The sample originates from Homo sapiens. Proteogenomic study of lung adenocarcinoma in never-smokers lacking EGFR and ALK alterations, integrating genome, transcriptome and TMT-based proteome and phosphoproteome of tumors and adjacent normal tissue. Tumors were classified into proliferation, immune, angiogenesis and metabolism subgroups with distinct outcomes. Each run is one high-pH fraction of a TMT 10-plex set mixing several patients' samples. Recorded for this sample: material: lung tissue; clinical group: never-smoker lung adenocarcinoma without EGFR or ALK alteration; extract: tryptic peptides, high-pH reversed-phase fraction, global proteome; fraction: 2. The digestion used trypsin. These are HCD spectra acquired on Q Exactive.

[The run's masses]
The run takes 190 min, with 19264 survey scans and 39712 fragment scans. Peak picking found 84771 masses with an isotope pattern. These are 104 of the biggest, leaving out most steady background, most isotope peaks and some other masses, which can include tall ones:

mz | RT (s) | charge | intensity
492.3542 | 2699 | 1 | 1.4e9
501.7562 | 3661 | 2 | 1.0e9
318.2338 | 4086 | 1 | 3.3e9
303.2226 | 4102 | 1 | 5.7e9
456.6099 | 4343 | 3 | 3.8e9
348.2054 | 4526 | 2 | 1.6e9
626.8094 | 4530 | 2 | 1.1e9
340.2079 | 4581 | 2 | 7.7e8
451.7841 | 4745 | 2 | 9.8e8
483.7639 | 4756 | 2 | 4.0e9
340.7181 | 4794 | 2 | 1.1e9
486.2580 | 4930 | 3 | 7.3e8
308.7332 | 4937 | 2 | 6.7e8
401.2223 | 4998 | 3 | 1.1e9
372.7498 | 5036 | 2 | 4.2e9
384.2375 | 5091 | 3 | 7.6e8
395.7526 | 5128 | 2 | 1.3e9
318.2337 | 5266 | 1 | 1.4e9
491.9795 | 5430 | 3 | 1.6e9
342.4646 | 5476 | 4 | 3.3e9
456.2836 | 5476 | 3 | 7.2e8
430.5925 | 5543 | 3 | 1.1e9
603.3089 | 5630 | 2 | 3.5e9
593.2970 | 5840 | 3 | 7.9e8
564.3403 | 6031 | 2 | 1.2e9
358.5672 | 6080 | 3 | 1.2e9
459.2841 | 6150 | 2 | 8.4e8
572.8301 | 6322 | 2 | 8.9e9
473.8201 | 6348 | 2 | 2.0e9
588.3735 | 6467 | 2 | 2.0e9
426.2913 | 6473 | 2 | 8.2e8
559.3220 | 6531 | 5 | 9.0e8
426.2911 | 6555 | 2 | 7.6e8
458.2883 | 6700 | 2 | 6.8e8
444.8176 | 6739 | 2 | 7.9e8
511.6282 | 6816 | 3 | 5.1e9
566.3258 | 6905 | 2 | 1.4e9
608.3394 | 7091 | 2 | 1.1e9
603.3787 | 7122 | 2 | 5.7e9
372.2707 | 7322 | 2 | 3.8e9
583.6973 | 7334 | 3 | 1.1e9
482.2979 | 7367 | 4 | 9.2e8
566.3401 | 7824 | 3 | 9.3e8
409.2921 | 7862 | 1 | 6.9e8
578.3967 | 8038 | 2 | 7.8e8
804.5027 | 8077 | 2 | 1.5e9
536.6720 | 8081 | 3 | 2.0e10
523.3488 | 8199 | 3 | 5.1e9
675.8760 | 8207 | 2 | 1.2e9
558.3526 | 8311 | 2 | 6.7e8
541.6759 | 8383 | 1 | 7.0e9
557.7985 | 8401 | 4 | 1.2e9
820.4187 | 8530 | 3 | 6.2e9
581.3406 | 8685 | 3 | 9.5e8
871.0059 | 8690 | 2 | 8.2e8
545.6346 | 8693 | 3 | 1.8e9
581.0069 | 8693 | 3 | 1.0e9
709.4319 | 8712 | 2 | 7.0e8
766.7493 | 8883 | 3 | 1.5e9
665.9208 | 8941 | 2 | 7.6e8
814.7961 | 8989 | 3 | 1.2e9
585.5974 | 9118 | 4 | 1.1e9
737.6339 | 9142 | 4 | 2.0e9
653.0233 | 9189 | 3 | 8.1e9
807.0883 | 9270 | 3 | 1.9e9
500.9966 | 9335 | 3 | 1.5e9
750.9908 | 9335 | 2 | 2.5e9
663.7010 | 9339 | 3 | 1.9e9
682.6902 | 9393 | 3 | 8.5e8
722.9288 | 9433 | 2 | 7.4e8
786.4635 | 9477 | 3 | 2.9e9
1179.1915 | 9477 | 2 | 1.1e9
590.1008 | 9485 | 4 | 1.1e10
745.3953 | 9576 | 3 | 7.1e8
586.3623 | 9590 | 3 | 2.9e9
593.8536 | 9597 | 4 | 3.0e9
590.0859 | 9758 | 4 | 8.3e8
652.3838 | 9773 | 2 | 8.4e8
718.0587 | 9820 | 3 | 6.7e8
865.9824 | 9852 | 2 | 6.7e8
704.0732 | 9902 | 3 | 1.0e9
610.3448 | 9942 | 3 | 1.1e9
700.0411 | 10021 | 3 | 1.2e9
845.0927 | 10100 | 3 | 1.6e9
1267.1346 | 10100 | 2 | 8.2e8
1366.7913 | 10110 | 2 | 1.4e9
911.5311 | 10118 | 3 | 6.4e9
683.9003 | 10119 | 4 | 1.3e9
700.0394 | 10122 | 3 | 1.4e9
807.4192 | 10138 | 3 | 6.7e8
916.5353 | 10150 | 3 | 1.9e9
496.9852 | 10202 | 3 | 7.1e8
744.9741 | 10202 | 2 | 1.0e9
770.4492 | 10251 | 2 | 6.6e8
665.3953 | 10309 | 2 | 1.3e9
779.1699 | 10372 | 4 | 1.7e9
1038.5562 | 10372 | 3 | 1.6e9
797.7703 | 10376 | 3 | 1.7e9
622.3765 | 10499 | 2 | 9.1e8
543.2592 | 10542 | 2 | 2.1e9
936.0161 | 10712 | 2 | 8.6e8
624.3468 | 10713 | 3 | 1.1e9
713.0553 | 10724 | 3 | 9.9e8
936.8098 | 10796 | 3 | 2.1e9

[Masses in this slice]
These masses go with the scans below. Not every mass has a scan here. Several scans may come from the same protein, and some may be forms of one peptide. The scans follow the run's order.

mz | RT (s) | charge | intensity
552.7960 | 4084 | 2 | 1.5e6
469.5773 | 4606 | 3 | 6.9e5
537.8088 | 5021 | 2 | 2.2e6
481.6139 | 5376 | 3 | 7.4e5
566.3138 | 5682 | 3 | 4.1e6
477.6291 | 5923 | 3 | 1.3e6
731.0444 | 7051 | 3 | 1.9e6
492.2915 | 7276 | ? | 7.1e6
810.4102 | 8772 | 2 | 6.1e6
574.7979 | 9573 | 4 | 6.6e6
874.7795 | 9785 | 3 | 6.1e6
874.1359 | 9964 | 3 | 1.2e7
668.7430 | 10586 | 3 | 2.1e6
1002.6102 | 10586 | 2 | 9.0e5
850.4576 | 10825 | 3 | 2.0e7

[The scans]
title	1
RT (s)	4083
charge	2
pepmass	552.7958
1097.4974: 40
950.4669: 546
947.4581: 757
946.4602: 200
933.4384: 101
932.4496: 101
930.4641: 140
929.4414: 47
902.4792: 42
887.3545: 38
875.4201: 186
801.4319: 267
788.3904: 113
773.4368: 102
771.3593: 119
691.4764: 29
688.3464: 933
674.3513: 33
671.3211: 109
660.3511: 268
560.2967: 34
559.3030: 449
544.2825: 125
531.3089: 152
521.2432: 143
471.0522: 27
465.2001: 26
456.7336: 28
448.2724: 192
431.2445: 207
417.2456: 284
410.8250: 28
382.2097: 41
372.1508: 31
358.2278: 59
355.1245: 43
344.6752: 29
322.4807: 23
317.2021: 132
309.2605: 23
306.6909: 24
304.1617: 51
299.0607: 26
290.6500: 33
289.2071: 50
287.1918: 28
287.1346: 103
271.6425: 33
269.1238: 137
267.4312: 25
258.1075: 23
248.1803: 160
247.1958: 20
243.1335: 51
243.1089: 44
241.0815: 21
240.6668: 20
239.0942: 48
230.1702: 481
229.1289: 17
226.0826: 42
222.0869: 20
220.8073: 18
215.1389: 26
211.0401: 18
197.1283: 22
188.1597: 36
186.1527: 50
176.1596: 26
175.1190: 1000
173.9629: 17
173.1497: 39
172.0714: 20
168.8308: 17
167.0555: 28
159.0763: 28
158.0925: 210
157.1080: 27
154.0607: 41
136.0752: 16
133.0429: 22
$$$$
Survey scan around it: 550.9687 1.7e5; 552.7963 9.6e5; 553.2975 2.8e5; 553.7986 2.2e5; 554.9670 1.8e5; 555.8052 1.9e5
Possible identities:
1) (tmt)-SNQELER, 0.99
From: Thyroid receptor-interacting protein 11 (TRIP11, Q15643)
Fragment assignments: 157.1080 = y1-H2O+; 158.0925 = y1-NH3+; 175.1190 = y1+; 215.1389 = int EL-CO; 230.1702 = whole tag; 243.1089 = int NQ; 243.1335 = int EL; 258.1075 = int QE; 287.1346 = y2-NH3+; 289.2071 = a1+; 304.1617 = y2+; 317.2021 = b1+; 372.1508 = int NQE; 417.2456 = y3+; 431.2445 = b2+; 531.3089 = a3+; 544.2825 = p-NH3++; 559.3030 = b3+; 660.3511 = a4+; 671.3211 = b4-NH3+; 674.3513 = y5+; 688.3464 = b4+; 771.3593 = y6-NH3+; 773.4368 = a5+; 788.3904 = y6+; 801.4319 = b5+

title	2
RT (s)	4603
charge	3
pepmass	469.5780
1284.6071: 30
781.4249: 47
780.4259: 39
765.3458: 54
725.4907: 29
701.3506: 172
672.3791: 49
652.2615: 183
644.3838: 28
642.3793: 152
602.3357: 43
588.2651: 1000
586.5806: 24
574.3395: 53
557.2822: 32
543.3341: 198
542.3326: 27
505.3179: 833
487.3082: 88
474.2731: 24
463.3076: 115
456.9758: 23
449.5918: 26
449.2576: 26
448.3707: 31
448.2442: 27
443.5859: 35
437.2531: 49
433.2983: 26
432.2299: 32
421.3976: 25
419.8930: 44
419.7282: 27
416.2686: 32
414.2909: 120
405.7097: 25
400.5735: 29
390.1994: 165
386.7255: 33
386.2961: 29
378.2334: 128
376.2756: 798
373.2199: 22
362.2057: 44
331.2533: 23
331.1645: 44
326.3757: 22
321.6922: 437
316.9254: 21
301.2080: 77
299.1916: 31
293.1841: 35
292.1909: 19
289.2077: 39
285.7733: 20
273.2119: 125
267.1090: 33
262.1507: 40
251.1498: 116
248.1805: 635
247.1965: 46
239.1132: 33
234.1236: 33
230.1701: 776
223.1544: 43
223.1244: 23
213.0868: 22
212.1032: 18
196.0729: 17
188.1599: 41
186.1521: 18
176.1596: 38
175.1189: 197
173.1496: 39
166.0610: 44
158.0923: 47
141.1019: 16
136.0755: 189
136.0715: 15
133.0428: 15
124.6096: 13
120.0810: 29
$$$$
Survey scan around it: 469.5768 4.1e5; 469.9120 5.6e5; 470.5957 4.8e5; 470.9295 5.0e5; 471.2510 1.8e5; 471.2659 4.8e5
Possible identities:
1) (tmt)-C(cam)M(ox)DLHEK(tmt), 0.95
From: Protein mono-ADP-ribosyltransferase PARP4 (PARP4, Q9UKK3)
Fragment assignments: 133.0428 = imm C(cam); 230.1701 = whole tag; 321.6922 = y3++; 362.2057 = a1+; 376.2756 = y1+; 378.2334 = y4++; 390.1994 = b1+; 448.2442 = p-CH4SO+++; 487.3082 = y2-H2O+; 505.3179 = y2+; 588.2651 = b3-CH4SO+; 642.3793 = y3+; 652.2615 = b3+; 701.3506 = b4-CH4SO+; 765.3458 = b4+

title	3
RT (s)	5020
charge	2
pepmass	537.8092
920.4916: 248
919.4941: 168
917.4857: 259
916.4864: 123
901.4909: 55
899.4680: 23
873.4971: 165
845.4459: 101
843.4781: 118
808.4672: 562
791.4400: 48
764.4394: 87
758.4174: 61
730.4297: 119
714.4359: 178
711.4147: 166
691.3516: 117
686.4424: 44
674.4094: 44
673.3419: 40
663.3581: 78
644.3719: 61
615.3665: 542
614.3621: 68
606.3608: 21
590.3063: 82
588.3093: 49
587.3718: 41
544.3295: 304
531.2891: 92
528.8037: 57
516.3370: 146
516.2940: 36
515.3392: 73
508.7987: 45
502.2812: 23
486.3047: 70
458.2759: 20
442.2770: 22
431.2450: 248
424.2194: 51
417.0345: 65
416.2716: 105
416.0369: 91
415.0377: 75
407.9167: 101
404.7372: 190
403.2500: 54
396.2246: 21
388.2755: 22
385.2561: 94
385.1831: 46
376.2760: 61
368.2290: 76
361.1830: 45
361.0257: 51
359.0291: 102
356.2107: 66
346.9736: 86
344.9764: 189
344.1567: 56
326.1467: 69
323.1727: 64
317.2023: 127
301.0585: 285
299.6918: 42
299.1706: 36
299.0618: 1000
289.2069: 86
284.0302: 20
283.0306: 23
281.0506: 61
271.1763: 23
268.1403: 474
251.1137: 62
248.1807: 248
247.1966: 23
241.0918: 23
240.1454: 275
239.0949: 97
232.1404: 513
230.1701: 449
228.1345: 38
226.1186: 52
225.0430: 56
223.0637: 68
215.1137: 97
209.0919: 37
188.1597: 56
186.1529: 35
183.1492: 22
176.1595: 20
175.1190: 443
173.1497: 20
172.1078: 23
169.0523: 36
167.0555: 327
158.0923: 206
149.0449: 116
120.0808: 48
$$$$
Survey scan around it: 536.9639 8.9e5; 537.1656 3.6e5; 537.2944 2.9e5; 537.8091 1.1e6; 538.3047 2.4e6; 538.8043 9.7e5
Possible identities:
1) (tmt)-SNIAVEGR, 0.99
From: DENN domain-containing protein 1A (DENND1A, Q8TEH3)
Fragment assignments: 158.0923 = y1-NH3+; 175.1190 = y1+; 215.1137 = y2-NH3+; 230.1701 = whole tag; 232.1404 = y2+; 289.2069 = a1+; 299.1706 = int NIA; 317.2023 = b1+; 344.1567 = y3-NH3+; 361.1830 = y3+; 403.2500 = a2+; 431.2450 = b2+; 516.3370 = a3+; 528.8037 = p-H2O++; 531.2891 = y5+; 544.3295 = b3+; 587.3718 = a4+; 615.3665 = b4+; 644.3719 = y6+; 686.4424 = a5+; 714.4359 = b5+; 758.4174 = y7+; 843.4781 = b6+

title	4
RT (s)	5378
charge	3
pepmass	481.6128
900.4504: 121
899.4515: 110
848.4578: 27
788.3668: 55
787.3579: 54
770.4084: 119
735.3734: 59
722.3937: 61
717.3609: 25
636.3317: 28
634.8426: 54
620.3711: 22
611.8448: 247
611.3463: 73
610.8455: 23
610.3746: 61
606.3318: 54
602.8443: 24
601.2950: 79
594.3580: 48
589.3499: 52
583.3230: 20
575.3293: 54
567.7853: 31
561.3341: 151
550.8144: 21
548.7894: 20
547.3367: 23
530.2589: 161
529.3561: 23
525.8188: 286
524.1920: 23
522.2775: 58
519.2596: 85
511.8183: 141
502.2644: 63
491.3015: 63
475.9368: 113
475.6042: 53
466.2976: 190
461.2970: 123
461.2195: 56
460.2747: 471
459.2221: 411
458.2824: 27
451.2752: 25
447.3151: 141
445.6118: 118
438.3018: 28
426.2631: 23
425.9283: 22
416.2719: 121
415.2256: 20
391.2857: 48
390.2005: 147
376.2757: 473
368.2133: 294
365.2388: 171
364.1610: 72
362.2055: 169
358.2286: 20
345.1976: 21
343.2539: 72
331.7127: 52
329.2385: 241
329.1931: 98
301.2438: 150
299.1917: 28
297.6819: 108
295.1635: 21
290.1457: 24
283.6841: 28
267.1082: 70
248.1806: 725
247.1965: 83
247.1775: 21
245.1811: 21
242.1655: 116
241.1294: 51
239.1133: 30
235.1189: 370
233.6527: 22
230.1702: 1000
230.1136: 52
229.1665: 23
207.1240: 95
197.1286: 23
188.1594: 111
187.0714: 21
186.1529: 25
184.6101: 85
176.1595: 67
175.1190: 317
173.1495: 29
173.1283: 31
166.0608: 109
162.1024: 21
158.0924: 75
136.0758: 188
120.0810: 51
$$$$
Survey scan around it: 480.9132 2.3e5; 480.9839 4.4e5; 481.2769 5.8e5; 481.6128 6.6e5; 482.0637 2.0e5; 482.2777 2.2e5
Possible identities:
1) (tmt)-VHQLEDDK(tmt) isolated at M+1, 0.80
2) another sequence or form, 0.20
From: Thyroid receptor-interacting protein 11 (TRIP11, Q15643), if the peptide is right
Fragment assignments: 230.1702 = whole tag; 233.6527 = b2++; 297.6819 = b3++; 301.2438 = a1+; 329.2385 = b1+; 376.2757 = y1+; 438.3018 = a2+; 466.2976 = b2+; 491.3015 = y2+; 594.3580 = b3+; 606.3318 = y3+; 717.3609 = y4-H2O+; 735.3734 = y4+; 848.4578 = y5+

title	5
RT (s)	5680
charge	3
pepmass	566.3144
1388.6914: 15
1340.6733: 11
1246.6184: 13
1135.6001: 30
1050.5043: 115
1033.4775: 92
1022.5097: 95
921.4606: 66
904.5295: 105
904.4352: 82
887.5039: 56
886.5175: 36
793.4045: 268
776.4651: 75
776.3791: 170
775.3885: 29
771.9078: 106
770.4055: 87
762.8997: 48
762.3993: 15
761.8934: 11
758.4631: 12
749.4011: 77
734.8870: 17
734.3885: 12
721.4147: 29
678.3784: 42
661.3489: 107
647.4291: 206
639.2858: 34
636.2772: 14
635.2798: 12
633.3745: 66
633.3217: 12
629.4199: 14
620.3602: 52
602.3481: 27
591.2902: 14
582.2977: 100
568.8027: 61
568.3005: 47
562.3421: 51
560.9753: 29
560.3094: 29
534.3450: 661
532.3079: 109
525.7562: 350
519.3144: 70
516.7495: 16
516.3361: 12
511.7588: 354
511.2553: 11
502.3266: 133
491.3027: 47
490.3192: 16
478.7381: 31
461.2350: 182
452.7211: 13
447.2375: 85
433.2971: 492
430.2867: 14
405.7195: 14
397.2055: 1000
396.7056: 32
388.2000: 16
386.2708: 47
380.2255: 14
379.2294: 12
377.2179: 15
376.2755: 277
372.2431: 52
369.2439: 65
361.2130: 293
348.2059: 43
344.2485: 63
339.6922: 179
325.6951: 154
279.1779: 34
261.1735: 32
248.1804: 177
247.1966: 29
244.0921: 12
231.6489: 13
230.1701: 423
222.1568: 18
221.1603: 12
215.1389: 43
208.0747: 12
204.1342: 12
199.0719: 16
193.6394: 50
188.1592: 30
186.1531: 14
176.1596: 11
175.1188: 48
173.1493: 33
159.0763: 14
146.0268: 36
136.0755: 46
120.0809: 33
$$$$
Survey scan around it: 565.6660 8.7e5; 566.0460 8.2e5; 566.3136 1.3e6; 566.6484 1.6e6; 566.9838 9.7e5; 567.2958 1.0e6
Possible identities:
1) (tmt)-RYEDQELTGK(tmt), 0.99
From: Tyrosine-protein kinase BAZ1B (BAZ1B, Q9UIG0)
Fragment assignments: 136.0755 = imm Y; 159.0763 = int TG; 193.6394 = b1++; 215.1389 = int LT; 230.1701 = whole tag; 244.0921 = int DQ; 339.6922 = b3++; 376.2755 = y1+; 380.2255 = y5-NH3++; 386.2708 = b1+; 388.2000 = b4-H2O++; 397.2055 = b4++; 433.2971 = y2+; 452.7211 = b5-NH3++; 461.2350 = b5++; 516.3361 = y3-H2O+; 516.7495 = b6-H2O++; 525.7562 = b6++; 532.3079 = b2-NH3+; 534.3450 = y3+; 560.3094 = p-H2O+++; 582.2977 = b7++; 629.4199 = y4-H2O+; 647.4291 = y4+; 661.3489 = b3-NH3+; 678.3784 = b3+; 758.4631 = y5-H2O+; 775.3885 = b4-H2O+; 776.3791 = b4-NH3+; 776.4651 = y5+; 793.4045 = b4+; 886.5175 = y6-H2O+; 887.5039 = y6-NH3+; 904.4352 = b5-NH3+; 904.5295 = y6+; 921.4606 = b5+; 1022.5097 = a6+; 1033.4775 = b6-NH3+; 1050.5043 = b6+; 1246.6184 = b8-H2O+

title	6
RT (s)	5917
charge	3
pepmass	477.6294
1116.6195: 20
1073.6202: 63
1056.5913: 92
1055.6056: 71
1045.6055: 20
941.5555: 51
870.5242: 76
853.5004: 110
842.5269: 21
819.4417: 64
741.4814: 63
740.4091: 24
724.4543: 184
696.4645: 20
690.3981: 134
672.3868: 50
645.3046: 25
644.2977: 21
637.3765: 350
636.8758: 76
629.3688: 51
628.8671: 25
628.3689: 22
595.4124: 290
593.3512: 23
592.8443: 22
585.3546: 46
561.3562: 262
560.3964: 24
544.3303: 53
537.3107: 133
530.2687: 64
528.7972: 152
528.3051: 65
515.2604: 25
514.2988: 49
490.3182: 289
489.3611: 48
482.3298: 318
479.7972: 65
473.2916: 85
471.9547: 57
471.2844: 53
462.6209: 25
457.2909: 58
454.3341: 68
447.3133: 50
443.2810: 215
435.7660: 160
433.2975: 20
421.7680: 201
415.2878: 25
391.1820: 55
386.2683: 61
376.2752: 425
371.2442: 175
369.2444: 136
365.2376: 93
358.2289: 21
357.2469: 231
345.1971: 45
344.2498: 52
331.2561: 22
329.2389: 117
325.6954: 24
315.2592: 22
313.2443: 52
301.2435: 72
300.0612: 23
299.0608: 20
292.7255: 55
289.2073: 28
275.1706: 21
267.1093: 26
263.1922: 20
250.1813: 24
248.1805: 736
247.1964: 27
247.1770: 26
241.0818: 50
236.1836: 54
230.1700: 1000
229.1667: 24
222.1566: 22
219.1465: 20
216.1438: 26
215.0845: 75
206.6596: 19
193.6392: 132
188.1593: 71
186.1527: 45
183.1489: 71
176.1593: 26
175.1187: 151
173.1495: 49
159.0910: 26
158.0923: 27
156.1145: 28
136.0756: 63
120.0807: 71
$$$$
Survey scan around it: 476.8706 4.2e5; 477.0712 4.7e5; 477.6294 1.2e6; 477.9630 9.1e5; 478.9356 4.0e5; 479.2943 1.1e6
Possible identities:
1) (tmt)-RLLEEANK(tmt), 0.99
From: Thyroid receptor-interacting protein 11 (TRIP11, Q15643)
Fragment assignments: 193.6392 = b1++; 230.1700 = whole tag; 250.1813 = b2++; 371.2442 = b4++; 376.2752 = y1+; 386.2683 = b1+; 435.7660 = b5++; 471.2844 = b6++; 471.9547 = p-NH3+++; 473.2916 = y2-NH3+; 482.3298 = b2-NH3+; 490.3182 = y2+; 514.2988 = y7-H2O++; 528.3051 = b7++; 544.3303 = y3-NH3+; 561.3562 = y3+; 595.4124 = b3-NH3+; 672.3868 = y4-H2O+; 690.3981 = y4+; 724.4543 = b4-NH3+; 741.4814 = b4+; 819.4417 = y5+; 842.5269 = a5+; 853.5004 = b5-NH3+; 870.5242 = b5+; 941.5555 = b6+; 1045.6055 = y7+; 1055.6056 = b7+

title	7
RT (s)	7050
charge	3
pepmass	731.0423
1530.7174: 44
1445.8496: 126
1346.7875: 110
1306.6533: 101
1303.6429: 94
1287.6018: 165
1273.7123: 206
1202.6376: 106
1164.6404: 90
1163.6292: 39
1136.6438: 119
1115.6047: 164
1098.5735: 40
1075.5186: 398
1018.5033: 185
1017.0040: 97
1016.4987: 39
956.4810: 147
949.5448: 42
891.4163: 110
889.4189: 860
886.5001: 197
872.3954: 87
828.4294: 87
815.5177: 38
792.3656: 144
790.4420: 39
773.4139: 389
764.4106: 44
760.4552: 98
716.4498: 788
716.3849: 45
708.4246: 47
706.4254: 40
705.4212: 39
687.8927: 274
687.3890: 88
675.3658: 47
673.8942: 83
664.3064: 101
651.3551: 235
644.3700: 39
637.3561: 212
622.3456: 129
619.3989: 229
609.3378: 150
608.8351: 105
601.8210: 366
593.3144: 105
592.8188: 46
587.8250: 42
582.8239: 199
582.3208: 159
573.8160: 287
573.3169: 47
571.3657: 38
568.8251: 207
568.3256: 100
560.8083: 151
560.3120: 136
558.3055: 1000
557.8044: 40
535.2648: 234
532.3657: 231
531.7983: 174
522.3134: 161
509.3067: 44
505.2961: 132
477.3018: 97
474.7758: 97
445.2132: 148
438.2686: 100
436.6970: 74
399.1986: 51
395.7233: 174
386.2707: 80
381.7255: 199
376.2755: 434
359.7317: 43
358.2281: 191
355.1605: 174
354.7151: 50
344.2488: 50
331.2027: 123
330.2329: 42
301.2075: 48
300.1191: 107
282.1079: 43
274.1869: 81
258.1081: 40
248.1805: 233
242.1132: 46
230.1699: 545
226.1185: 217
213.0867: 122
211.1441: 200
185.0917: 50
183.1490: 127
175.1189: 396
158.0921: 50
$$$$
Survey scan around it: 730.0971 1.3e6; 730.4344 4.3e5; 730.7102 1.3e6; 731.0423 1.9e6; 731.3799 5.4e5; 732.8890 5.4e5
Possible identities:
1) (tmt)-QFRELPDSVPQEC(cam)TVR isolated at M+1, 0.99
From: Myoferlin (MYOF, Q9NZM1)
Fragment assignments: 158.0921 = y1-NH3+; 175.1189 = y1+; 183.1490 = int LP-CO; 185.0917 = int PD-CO; 211.1441 = int LP; 213.0867 = int PD; 226.1185 = int PQ; 230.1699 = whole tag; 258.1081 = int QE; 274.1869 = y2+; 282.1079 = int PDS-H2O; 300.1191 = int PDS; 330.2329 = a1+; 331.2027 = b3++; 355.1605 = int PQE; 358.2281 = b1+; 395.7233 = b4++; 436.6970 = y7-NH3++; 445.2132 = y7++; 477.3018 = a2+; 505.2961 = b2+; 535.2648 = y4+; 558.3055 = b7++; 592.8188 = b8-H2O++; 601.8210 = b8++; 644.3700 = b3-NH3+; 651.3551 = b9++; 664.3064 = y5+; 773.4139 = b4-NH3+; 790.4420 = b4+; 792.3656 = y6+; 828.4294 = b12++; 872.3954 = y7-NH3+; 886.5001 = b5-NH3+; 889.4189 = y7+; 1075.5186 = y9+; 1098.5735 = b7-NH3+; 1115.6047 = b7+; 1202.6376 = b8+; 1287.6018 = y11+

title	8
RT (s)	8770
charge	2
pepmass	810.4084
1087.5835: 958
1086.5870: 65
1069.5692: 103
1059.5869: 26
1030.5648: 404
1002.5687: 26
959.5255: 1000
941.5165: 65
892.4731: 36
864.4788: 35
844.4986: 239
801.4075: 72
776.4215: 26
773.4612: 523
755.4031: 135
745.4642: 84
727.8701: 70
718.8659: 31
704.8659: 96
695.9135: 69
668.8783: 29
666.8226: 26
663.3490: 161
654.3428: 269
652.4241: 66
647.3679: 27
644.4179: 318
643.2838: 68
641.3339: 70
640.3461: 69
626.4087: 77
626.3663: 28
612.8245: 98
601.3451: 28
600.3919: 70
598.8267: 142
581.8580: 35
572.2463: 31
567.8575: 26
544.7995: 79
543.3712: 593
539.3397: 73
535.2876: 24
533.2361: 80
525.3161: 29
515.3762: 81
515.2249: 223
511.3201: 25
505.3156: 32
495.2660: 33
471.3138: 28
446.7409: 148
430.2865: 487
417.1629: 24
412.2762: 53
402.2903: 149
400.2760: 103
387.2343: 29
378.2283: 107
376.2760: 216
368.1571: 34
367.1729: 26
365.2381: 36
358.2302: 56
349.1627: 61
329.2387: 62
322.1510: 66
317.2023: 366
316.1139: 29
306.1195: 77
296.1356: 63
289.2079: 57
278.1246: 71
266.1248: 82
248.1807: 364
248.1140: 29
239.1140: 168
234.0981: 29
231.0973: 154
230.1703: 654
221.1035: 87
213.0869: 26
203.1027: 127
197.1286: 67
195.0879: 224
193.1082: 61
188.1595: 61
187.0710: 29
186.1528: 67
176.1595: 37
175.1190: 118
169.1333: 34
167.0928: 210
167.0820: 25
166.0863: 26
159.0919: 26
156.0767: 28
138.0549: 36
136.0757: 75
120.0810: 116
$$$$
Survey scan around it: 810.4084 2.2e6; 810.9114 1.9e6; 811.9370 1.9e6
Possible identities:
1) (tmt)-SLLTEADAGHTEF, 0.99
From: Myoferlin (MYOF, Q9NZM1)
Fragment assignments: 120.0810 = imm F; 166.0863 = y1+; 167.0928 = int GH-CO; 187.0710 = int AD; 195.0879 = int GH; 203.1027 = int TE-CO; 213.0869 = int TE-H2O; 221.1035 = int HT-H2O; 230.1703 = whole tag; 231.0973 = int TE; 239.1140 = int HT; 266.1248 = int AGH; 278.1246 = int GHT-H2O; 289.2079 = a1+; 296.1356 = int GHT; 316.1139 = int EAD; 317.2023 = b1+; 367.1729 = int AGHT; 368.1571 = int HTE; 402.2903 = a2+; 412.2762 = b2-H2O+; 417.1629 = int TEAD; 430.2865 = b2+; 515.2249 = y4-H2O+; 515.3762 = a3+; 533.2361 = y4+; 543.3712 = b3+; 572.2463 = y5-H2O+; 612.8245 = b10++; 626.4087 = b4-H2O+; 643.2838 = y6-H2O+; 644.4179 = b4+; 654.3428 = b11-H2O++; 663.3490 = b11++; 718.8659 = b12-H2O++; 727.8701 = b12++; 745.4642 = a5+; 773.4612 = b5+; 801.4075 = p-H2O++; 844.4986 = b6+; 941.5165 = b7-H2O+; 959.5255 = b7+; 1002.5687 = a8+; 1030.5648 = b8+; 1059.5869 = a9+; 1069.5692 = b9-H2O+; 1087.5835 = b9+

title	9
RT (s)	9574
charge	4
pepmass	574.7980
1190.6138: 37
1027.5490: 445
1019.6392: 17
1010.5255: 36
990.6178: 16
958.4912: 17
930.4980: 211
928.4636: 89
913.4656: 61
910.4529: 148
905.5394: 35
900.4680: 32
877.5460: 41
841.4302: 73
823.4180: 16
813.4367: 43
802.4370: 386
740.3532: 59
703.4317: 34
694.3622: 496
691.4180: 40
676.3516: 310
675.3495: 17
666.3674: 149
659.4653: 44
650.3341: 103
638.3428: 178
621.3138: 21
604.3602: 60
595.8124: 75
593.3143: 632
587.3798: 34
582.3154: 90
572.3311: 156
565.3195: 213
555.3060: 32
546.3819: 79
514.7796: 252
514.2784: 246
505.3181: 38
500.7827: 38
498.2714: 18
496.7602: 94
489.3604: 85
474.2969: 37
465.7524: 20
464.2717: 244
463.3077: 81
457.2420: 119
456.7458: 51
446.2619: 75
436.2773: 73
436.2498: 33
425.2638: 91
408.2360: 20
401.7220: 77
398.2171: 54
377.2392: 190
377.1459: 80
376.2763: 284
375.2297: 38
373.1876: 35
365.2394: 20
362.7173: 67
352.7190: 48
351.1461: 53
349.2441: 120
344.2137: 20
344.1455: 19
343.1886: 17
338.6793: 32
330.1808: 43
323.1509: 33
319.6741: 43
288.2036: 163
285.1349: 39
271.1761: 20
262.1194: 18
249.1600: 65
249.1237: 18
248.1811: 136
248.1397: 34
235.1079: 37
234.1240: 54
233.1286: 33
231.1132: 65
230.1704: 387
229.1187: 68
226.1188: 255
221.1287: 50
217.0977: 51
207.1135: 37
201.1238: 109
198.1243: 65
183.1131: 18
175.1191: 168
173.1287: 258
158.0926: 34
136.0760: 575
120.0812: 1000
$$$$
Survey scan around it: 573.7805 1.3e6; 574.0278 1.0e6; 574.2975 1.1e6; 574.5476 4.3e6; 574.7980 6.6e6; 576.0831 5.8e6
Possible identities:
1) (tmt)-FSETFSLYPQFM(ox)FHLR isolated at M+1, 0.85
2) another sequence or form, 0.15
From: Protein transport protein Sec23A (SEC23A, Q15436)
Fragment assignments: 120.0812 = imm F; 136.0760 = imm Y; 158.0926 = y1-NH3+; 173.1287 = int SL-CO; 175.1191 = y1+; 183.1131 = int SL-H2O; 198.1243 = int PQ-CO; 201.1238 = int SL; 207.1135 = int FS-CO; 217.0977 = int FS-H2O; 221.1287 = int TF-CO; 226.1188 = int PQ; 230.1704 = whole tag; 231.1132 = int TF-H2O; 235.1079 = int FS; 249.1237 = int TF; 271.1761 = y2-NH3+; 285.1349 = int FH; 288.2036 = y2+; 349.2441 = a1+; 373.1876 = int PQF; 377.2392 = b1+; 398.2171 = int FHL; 408.2360 = y3-NH3+; 425.2638 = y3+; 436.2773 = a2+; 446.2619 = b2-H2O+; 464.2717 = b2+; 555.3060 = y4-NH3+; 565.3195 = a3+; 572.3311 = y4+; 593.3143 = b3+; 666.3674 = a4+; 676.3516 = b4-H2O+; 694.3622 = b4+; 802.4370 = y6-CH4SO+; 813.4367 = a5+; 823.4180 = b5-H2O+; 841.4302 = b5+; 900.4680 = a6+; 910.4529 = b6-H2O+; 928.4636 = b6+; 930.4980 = y7-CH4SO+; 1027.5490 = y8-CH4SO+; 1190.6138 = y9-CH4SO+

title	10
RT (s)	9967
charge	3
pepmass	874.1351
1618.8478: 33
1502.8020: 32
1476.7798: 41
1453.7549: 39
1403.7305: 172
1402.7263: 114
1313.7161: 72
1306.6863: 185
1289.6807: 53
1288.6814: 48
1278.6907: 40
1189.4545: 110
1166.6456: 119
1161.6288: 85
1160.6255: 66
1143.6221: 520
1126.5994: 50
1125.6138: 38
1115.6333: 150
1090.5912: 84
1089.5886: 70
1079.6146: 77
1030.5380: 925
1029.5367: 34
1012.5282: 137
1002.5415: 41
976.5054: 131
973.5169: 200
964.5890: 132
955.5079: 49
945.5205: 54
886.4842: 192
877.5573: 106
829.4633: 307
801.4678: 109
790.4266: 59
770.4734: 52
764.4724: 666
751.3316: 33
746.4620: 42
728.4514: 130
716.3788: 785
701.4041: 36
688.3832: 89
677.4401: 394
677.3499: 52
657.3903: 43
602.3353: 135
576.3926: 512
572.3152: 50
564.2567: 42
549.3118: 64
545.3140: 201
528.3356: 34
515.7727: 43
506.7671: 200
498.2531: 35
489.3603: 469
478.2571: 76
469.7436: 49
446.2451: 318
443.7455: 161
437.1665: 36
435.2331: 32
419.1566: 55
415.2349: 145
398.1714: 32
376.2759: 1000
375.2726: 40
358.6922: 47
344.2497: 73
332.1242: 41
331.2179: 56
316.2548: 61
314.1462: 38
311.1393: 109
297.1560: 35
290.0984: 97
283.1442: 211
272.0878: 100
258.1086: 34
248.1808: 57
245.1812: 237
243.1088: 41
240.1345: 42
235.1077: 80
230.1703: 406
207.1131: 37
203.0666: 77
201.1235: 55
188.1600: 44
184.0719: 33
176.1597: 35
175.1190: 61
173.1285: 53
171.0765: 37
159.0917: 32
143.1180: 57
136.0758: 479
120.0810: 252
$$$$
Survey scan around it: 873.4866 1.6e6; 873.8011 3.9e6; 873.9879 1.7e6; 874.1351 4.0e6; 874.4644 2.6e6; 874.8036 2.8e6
Possible identities:
1) (tmt)-TDVGNLGSGIYFSDSLSTSIK(tmt) isolated at M+1, 0.99
From: Protein mono-ADP-ribosyltransferase PARP4 (PARP4, Q9UKK3)
Fragment assignments: 120.0810 = imm F; 136.0758 = imm Y; 173.1285 = int SL-CO; 201.1235 = int SL; 203.0666 = int SD; 207.1131 = int FS-CO; 230.1703 = whole tag; 235.1077 = int FS; 245.1812 = y2++; 272.0878 = int SDS-H2O; 283.1442 = int YF-CO; 290.0984 = int SDS; 311.1393 = int YF; 331.2179 = b1+; 376.2759 = y1+; 398.1714 = int YFS; 437.1665 = int FSDS; 446.2451 = b2+; 489.3603 = y2+; 545.3140 = b3+; 576.3926 = y3+; 602.3353 = b4+; 677.4401 = y4+; 688.3832 = a5+; 716.3788 = b5+; 746.4620 = y5-H2O+; 764.4724 = y5+; 801.4678 = a6+; 829.4633 = b6+; 877.5573 = y6+; 886.4842 = b7+; 945.5205 = a8+; 955.5079 = b8-H2O+; 964.5890 = y7+; 973.5169 = b8+; 1002.5415 = a9+; 1012.5282 = b9-H2O+; 1029.5367 = y18-NH3++; 1030.5380 = b9+; 1079.6146 = y8+; 1115.6333 = a10+; 1125.6138 = b10-H2O+; 1126.5994 = b10-NH3+; 1143.6221 = b10+; 1166.6456 = y9+; 1278.6907 = a11+; 1288.6814 = b11-H2O+; 1289.6807 = b11-H2O+ isotope; 1306.6863 = b11+; 1313.7161 = y10+; 1453.7549 = b12+; 1476.7798 = y11+

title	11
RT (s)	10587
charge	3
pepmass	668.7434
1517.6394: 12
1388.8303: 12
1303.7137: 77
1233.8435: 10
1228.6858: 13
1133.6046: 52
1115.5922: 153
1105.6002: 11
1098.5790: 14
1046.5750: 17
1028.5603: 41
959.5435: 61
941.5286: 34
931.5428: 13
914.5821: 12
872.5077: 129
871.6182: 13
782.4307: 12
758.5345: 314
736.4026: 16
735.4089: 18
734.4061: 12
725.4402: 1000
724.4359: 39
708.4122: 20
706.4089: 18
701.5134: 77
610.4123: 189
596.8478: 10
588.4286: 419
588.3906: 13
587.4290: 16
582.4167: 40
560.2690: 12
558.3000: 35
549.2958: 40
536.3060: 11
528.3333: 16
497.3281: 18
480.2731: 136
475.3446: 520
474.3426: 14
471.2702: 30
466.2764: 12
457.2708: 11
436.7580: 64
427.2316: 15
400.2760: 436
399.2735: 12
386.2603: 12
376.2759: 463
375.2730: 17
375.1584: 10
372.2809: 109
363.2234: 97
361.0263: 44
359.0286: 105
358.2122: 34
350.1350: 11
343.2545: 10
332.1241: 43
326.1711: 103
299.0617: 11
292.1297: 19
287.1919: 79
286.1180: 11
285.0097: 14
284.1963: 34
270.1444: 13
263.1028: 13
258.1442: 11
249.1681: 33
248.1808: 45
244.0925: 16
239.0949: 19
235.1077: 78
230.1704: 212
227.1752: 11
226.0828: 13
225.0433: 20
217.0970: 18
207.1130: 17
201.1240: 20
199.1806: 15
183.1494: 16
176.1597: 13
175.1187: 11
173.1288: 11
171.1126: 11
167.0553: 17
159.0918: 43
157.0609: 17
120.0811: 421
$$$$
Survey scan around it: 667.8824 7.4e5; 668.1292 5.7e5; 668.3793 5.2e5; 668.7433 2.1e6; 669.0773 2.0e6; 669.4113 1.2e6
Possible identities:
1) (tmt)-GIPLDFSSSLGIIVK(tmt), 0.99
From: Myoferlin (MYOF, Q9NZM1)
Fragment assignments: 120.0811 = imm F; 171.1126 = int LG; 173.1288 = int SL-CO; 199.1806 = int II-CO; 201.1240 = int SL; 207.1130 = int FS-CO; 217.0970 = int FS-H2O; 227.1752 = int II; 230.1704 = whole tag; 235.1077 = int FS; 258.1442 = int SLG; 263.1028 = int DF; 284.1963 = int LGI; 287.1919 = b1+; 326.1711 = int PLD; 332.1241 = int DFS-H2O; 350.1350 = int DFS; 372.2809 = a2+; 376.2759 = y1+; 400.2760 = b2+; 475.3446 = y2+; 497.3281 = b3+; 560.2690 = int PLDFS; 582.4167 = a4+; 588.4286 = y3+; 610.4123 = b4+; 701.5134 = y4+; 725.4402 = b5+; 758.5345 = y5+; 871.6182 = y6+; 872.5077 = b6+; 931.5428 = a7+; 941.5286 = b7-H2O+; 959.5435 = b7+; 1028.5603 = b8-H2O+; 1046.5750 = b8+; 1115.5922 = b9-H2O+; 1133.6046 = b9+; 1228.6858 = b10-H2O+; 1303.7137 = b11+

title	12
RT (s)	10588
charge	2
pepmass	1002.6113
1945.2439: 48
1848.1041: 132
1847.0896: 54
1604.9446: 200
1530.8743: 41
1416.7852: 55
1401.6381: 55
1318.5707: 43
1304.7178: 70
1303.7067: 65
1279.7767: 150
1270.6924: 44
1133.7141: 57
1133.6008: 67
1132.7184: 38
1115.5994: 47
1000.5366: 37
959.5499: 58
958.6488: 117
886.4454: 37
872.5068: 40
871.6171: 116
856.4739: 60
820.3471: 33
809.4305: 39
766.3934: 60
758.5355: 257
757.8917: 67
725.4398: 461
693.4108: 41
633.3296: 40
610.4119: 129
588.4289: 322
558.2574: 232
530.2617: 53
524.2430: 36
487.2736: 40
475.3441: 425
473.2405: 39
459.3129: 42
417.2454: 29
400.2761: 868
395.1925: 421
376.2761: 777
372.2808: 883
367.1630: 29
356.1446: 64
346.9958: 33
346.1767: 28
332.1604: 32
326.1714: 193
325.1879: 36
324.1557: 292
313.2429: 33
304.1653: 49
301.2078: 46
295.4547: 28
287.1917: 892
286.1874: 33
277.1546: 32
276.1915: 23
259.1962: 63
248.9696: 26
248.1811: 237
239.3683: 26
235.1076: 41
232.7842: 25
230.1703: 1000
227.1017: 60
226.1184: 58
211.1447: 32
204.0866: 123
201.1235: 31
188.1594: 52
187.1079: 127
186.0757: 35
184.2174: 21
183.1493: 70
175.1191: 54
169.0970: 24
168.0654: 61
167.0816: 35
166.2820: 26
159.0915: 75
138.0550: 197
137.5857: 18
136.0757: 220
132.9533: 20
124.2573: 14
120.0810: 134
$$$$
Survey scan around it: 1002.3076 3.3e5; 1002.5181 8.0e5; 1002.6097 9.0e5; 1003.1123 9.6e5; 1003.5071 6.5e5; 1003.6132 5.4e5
Same neutral mass as scan 11, in a different charge state and at about the same time. Recurring here: that scan's b6+, b9+, b11+, y1+, y2+, y3+, y5+ and y6+.
Possible identities:
1) (tmt)-GIPLDFSSSLGIIVK(tmt), 0.99
From: Myoferlin (MYOF, Q9NZM1)
Fragment assignments: 120.0810 = imm F; 183.1493 = int IP-CO; 201.1235 = int SL; 211.1447 = int IP; 230.1703 = whole tag; 235.1076 = int FS; 259.1962 = a1+; 287.1917 = b1+; 326.1714 = int PLD; 372.2808 = a2+; 376.2761 = y1+; 400.2761 = b2+; 473.2405 = int PLDF; 475.3441 = y2+; 588.4289 = y3+; 610.4119 = b4+; 725.4398 = b5+; 758.5355 = y5+; 871.6171 = y6+; 872.5068 = b6+; 958.6488 = y7+; 1115.5994 = b9-H2O+; 1132.7184 = y9+; 1133.6008 = b9+; 1279.7767 = y10+; 1303.7067 = b11+; 1304.7178 = b11+ isotope; 1416.7852 = b12+; 1604.9446 = y13+

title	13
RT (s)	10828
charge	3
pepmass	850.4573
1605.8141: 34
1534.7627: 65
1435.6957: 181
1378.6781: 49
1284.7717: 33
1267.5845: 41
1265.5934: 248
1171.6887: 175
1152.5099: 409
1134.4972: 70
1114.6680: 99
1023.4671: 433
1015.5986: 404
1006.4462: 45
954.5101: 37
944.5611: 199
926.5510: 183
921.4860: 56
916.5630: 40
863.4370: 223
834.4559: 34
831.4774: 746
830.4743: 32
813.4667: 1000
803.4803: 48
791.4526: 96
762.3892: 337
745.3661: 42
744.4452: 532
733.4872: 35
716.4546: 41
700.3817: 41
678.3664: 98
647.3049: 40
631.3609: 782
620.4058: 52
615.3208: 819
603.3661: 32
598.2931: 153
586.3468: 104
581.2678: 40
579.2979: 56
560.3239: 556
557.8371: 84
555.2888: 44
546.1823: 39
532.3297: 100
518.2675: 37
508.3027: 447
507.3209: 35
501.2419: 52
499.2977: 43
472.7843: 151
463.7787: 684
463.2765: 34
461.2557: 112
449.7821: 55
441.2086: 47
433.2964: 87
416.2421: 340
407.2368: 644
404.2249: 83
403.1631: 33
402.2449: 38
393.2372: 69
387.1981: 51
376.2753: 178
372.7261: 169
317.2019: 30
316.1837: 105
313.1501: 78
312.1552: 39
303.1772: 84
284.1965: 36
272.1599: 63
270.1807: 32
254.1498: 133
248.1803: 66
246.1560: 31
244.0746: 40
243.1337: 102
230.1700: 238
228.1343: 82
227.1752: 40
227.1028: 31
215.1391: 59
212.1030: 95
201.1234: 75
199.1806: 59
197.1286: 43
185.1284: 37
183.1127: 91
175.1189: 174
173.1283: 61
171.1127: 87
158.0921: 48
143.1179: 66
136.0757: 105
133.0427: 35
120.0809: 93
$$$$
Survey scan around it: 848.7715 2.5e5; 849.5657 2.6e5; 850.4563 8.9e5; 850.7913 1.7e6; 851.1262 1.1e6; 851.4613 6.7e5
Possible identities:
1) (tmt)-SSGVALSIAVGLLEC(cam)TFPNTGAR, 0.99
From: Protein transport protein Sec23A (SEC23A, Q15436)
Fragment assignments: 120.0809 = imm F; 133.0427 = imm C(cam); 143.1179 = int VA-CO; 158.0921 = y1-NH3+; 171.1127 = int VA; 173.1283 = int LS-CO; 175.1189 = y1+; 183.1127 = int LS-H2O; 185.1284 = int AL; 199.1806 = int LL-CO; 201.1234 = int LS; 212.1030 = int PN; 215.1391 = int LE-CO; 227.1752 = int LL; 228.1343 = int GVA; 230.1700 = whole tag; 243.1337 = int LE; 246.1560 = y2+; 254.1498 = int ALS-H2O; 270.1807 = int VGL; 272.1599 = int ALS; 284.1965 = int VAL; 303.1772 = y3+; 313.1501 = int PNT; 317.2019 = b1+; 387.1981 = y4-NH3+; 403.1631 = int LEC(cam); 404.2249 = y4+; 441.2086 = int PNTGA; 461.2557 = b3+; 501.2419 = y5-NH3+; 518.2675 = y5+; 532.3297 = a4+; 560.3239 = b4+; 598.2931 = y6-NH3+; 603.3661 = a5+; 615.3208 = y6+; 631.3609 = b5+; 716.4546 = a6+; 744.4452 = b6+; 745.3661 = y7-NH3+; 762.3892 = y7+; 803.4803 = a7+; 813.4667 = b7-H2O+; 831.4774 = b7+; 863.4370 = y8+; 916.5630 = a8+; 926.5510 = b8-H2O+; 944.5611 = b8+; 1006.4462 = y9-NH3+; 1015.5986 = b9+; 1023.4671 = y9+; 1114.6680 = b10+; 1134.4972 = y10-H2O+; 1152.5099 = y10+; 1171.6887 = b11+; 1265.5934 = y11+; 1284.7717 = b12+; 1378.6781 = y12+; 1435.6957 = y13+; 1534.7627 = y14+; 1605.8141 = y15+

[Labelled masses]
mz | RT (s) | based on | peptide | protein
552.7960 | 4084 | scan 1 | (tmt)-SNQELER | TRIP11
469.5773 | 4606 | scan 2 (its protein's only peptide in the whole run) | (tmt)-C(cam)M(ox)DLHEK(tmt) | PARP4 (rests on one peptide)
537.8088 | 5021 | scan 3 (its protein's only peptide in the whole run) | (tmt)-SNIAVEGR | DENND1A (rests on one peptide)
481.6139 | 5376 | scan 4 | (tmt)-VHQLEDDK(tmt) isolated at M+1 (uncertain) | TRIP11, if the peptide is right
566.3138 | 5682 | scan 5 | (tmt)-RYEDQELTGK(tmt) | BAZ1B
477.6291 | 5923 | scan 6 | (tmt)-RLLEEANK(tmt) | TRIP11
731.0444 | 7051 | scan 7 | (tmt)-QFRELPDSVPQEC(cam)TVR isolated at M+1 | MYOF
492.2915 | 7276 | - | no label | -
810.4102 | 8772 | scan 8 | (tmt)-SLLTEADAGHTEF | MYOF
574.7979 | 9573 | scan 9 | (tmt)-FSETFSLYPQFM(ox)FHLR isolated at M+1 | SEC23A
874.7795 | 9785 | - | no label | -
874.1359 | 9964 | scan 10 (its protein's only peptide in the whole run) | (tmt)-TDVGNLGSGIYFSDSLSTSIK(tmt) isolated at M+1 | PARP4 (rests on one peptide)
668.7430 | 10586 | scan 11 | (tmt)-GIPLDFSSSLGIIVK(tmt) | MYOF
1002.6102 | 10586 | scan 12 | (tmt)-GIPLDFSSSLGIIVK(tmt) | MYOF
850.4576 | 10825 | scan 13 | (tmt)-SSGVALSIAVGLLEC(cam)TFPNTGAR | SEC23A

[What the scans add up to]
- Scans 1 and 6: 2 peptides of Thyroid receptor-interacting protein 11 (TRIP11, Q15643). These scans cover residues 731-738 and 1577-1583 of its 1979 residues. Scan 4 may belong here too.
- Scans 2 and 10: 2 peptides of Protein mono-ADP-ribosyltransferase PARP4 (PARP4, Q9UKK3). These scans cover residues 467-487 and 510-516 of its 1724 residues.
- Scans 7, 8, 11 and 12: 3 peptides of Myoferlin (MYOF, Q9NZM1). These scans cover residues 56-70, 918-930 and 1541-1556 of its 2061 residues.
- Scans 9 and 13: 2 peptides of Protein transport protein Sec23A (SEC23A, Q15436). These scans cover residues 263-285 and 570-585 of its 765 residues.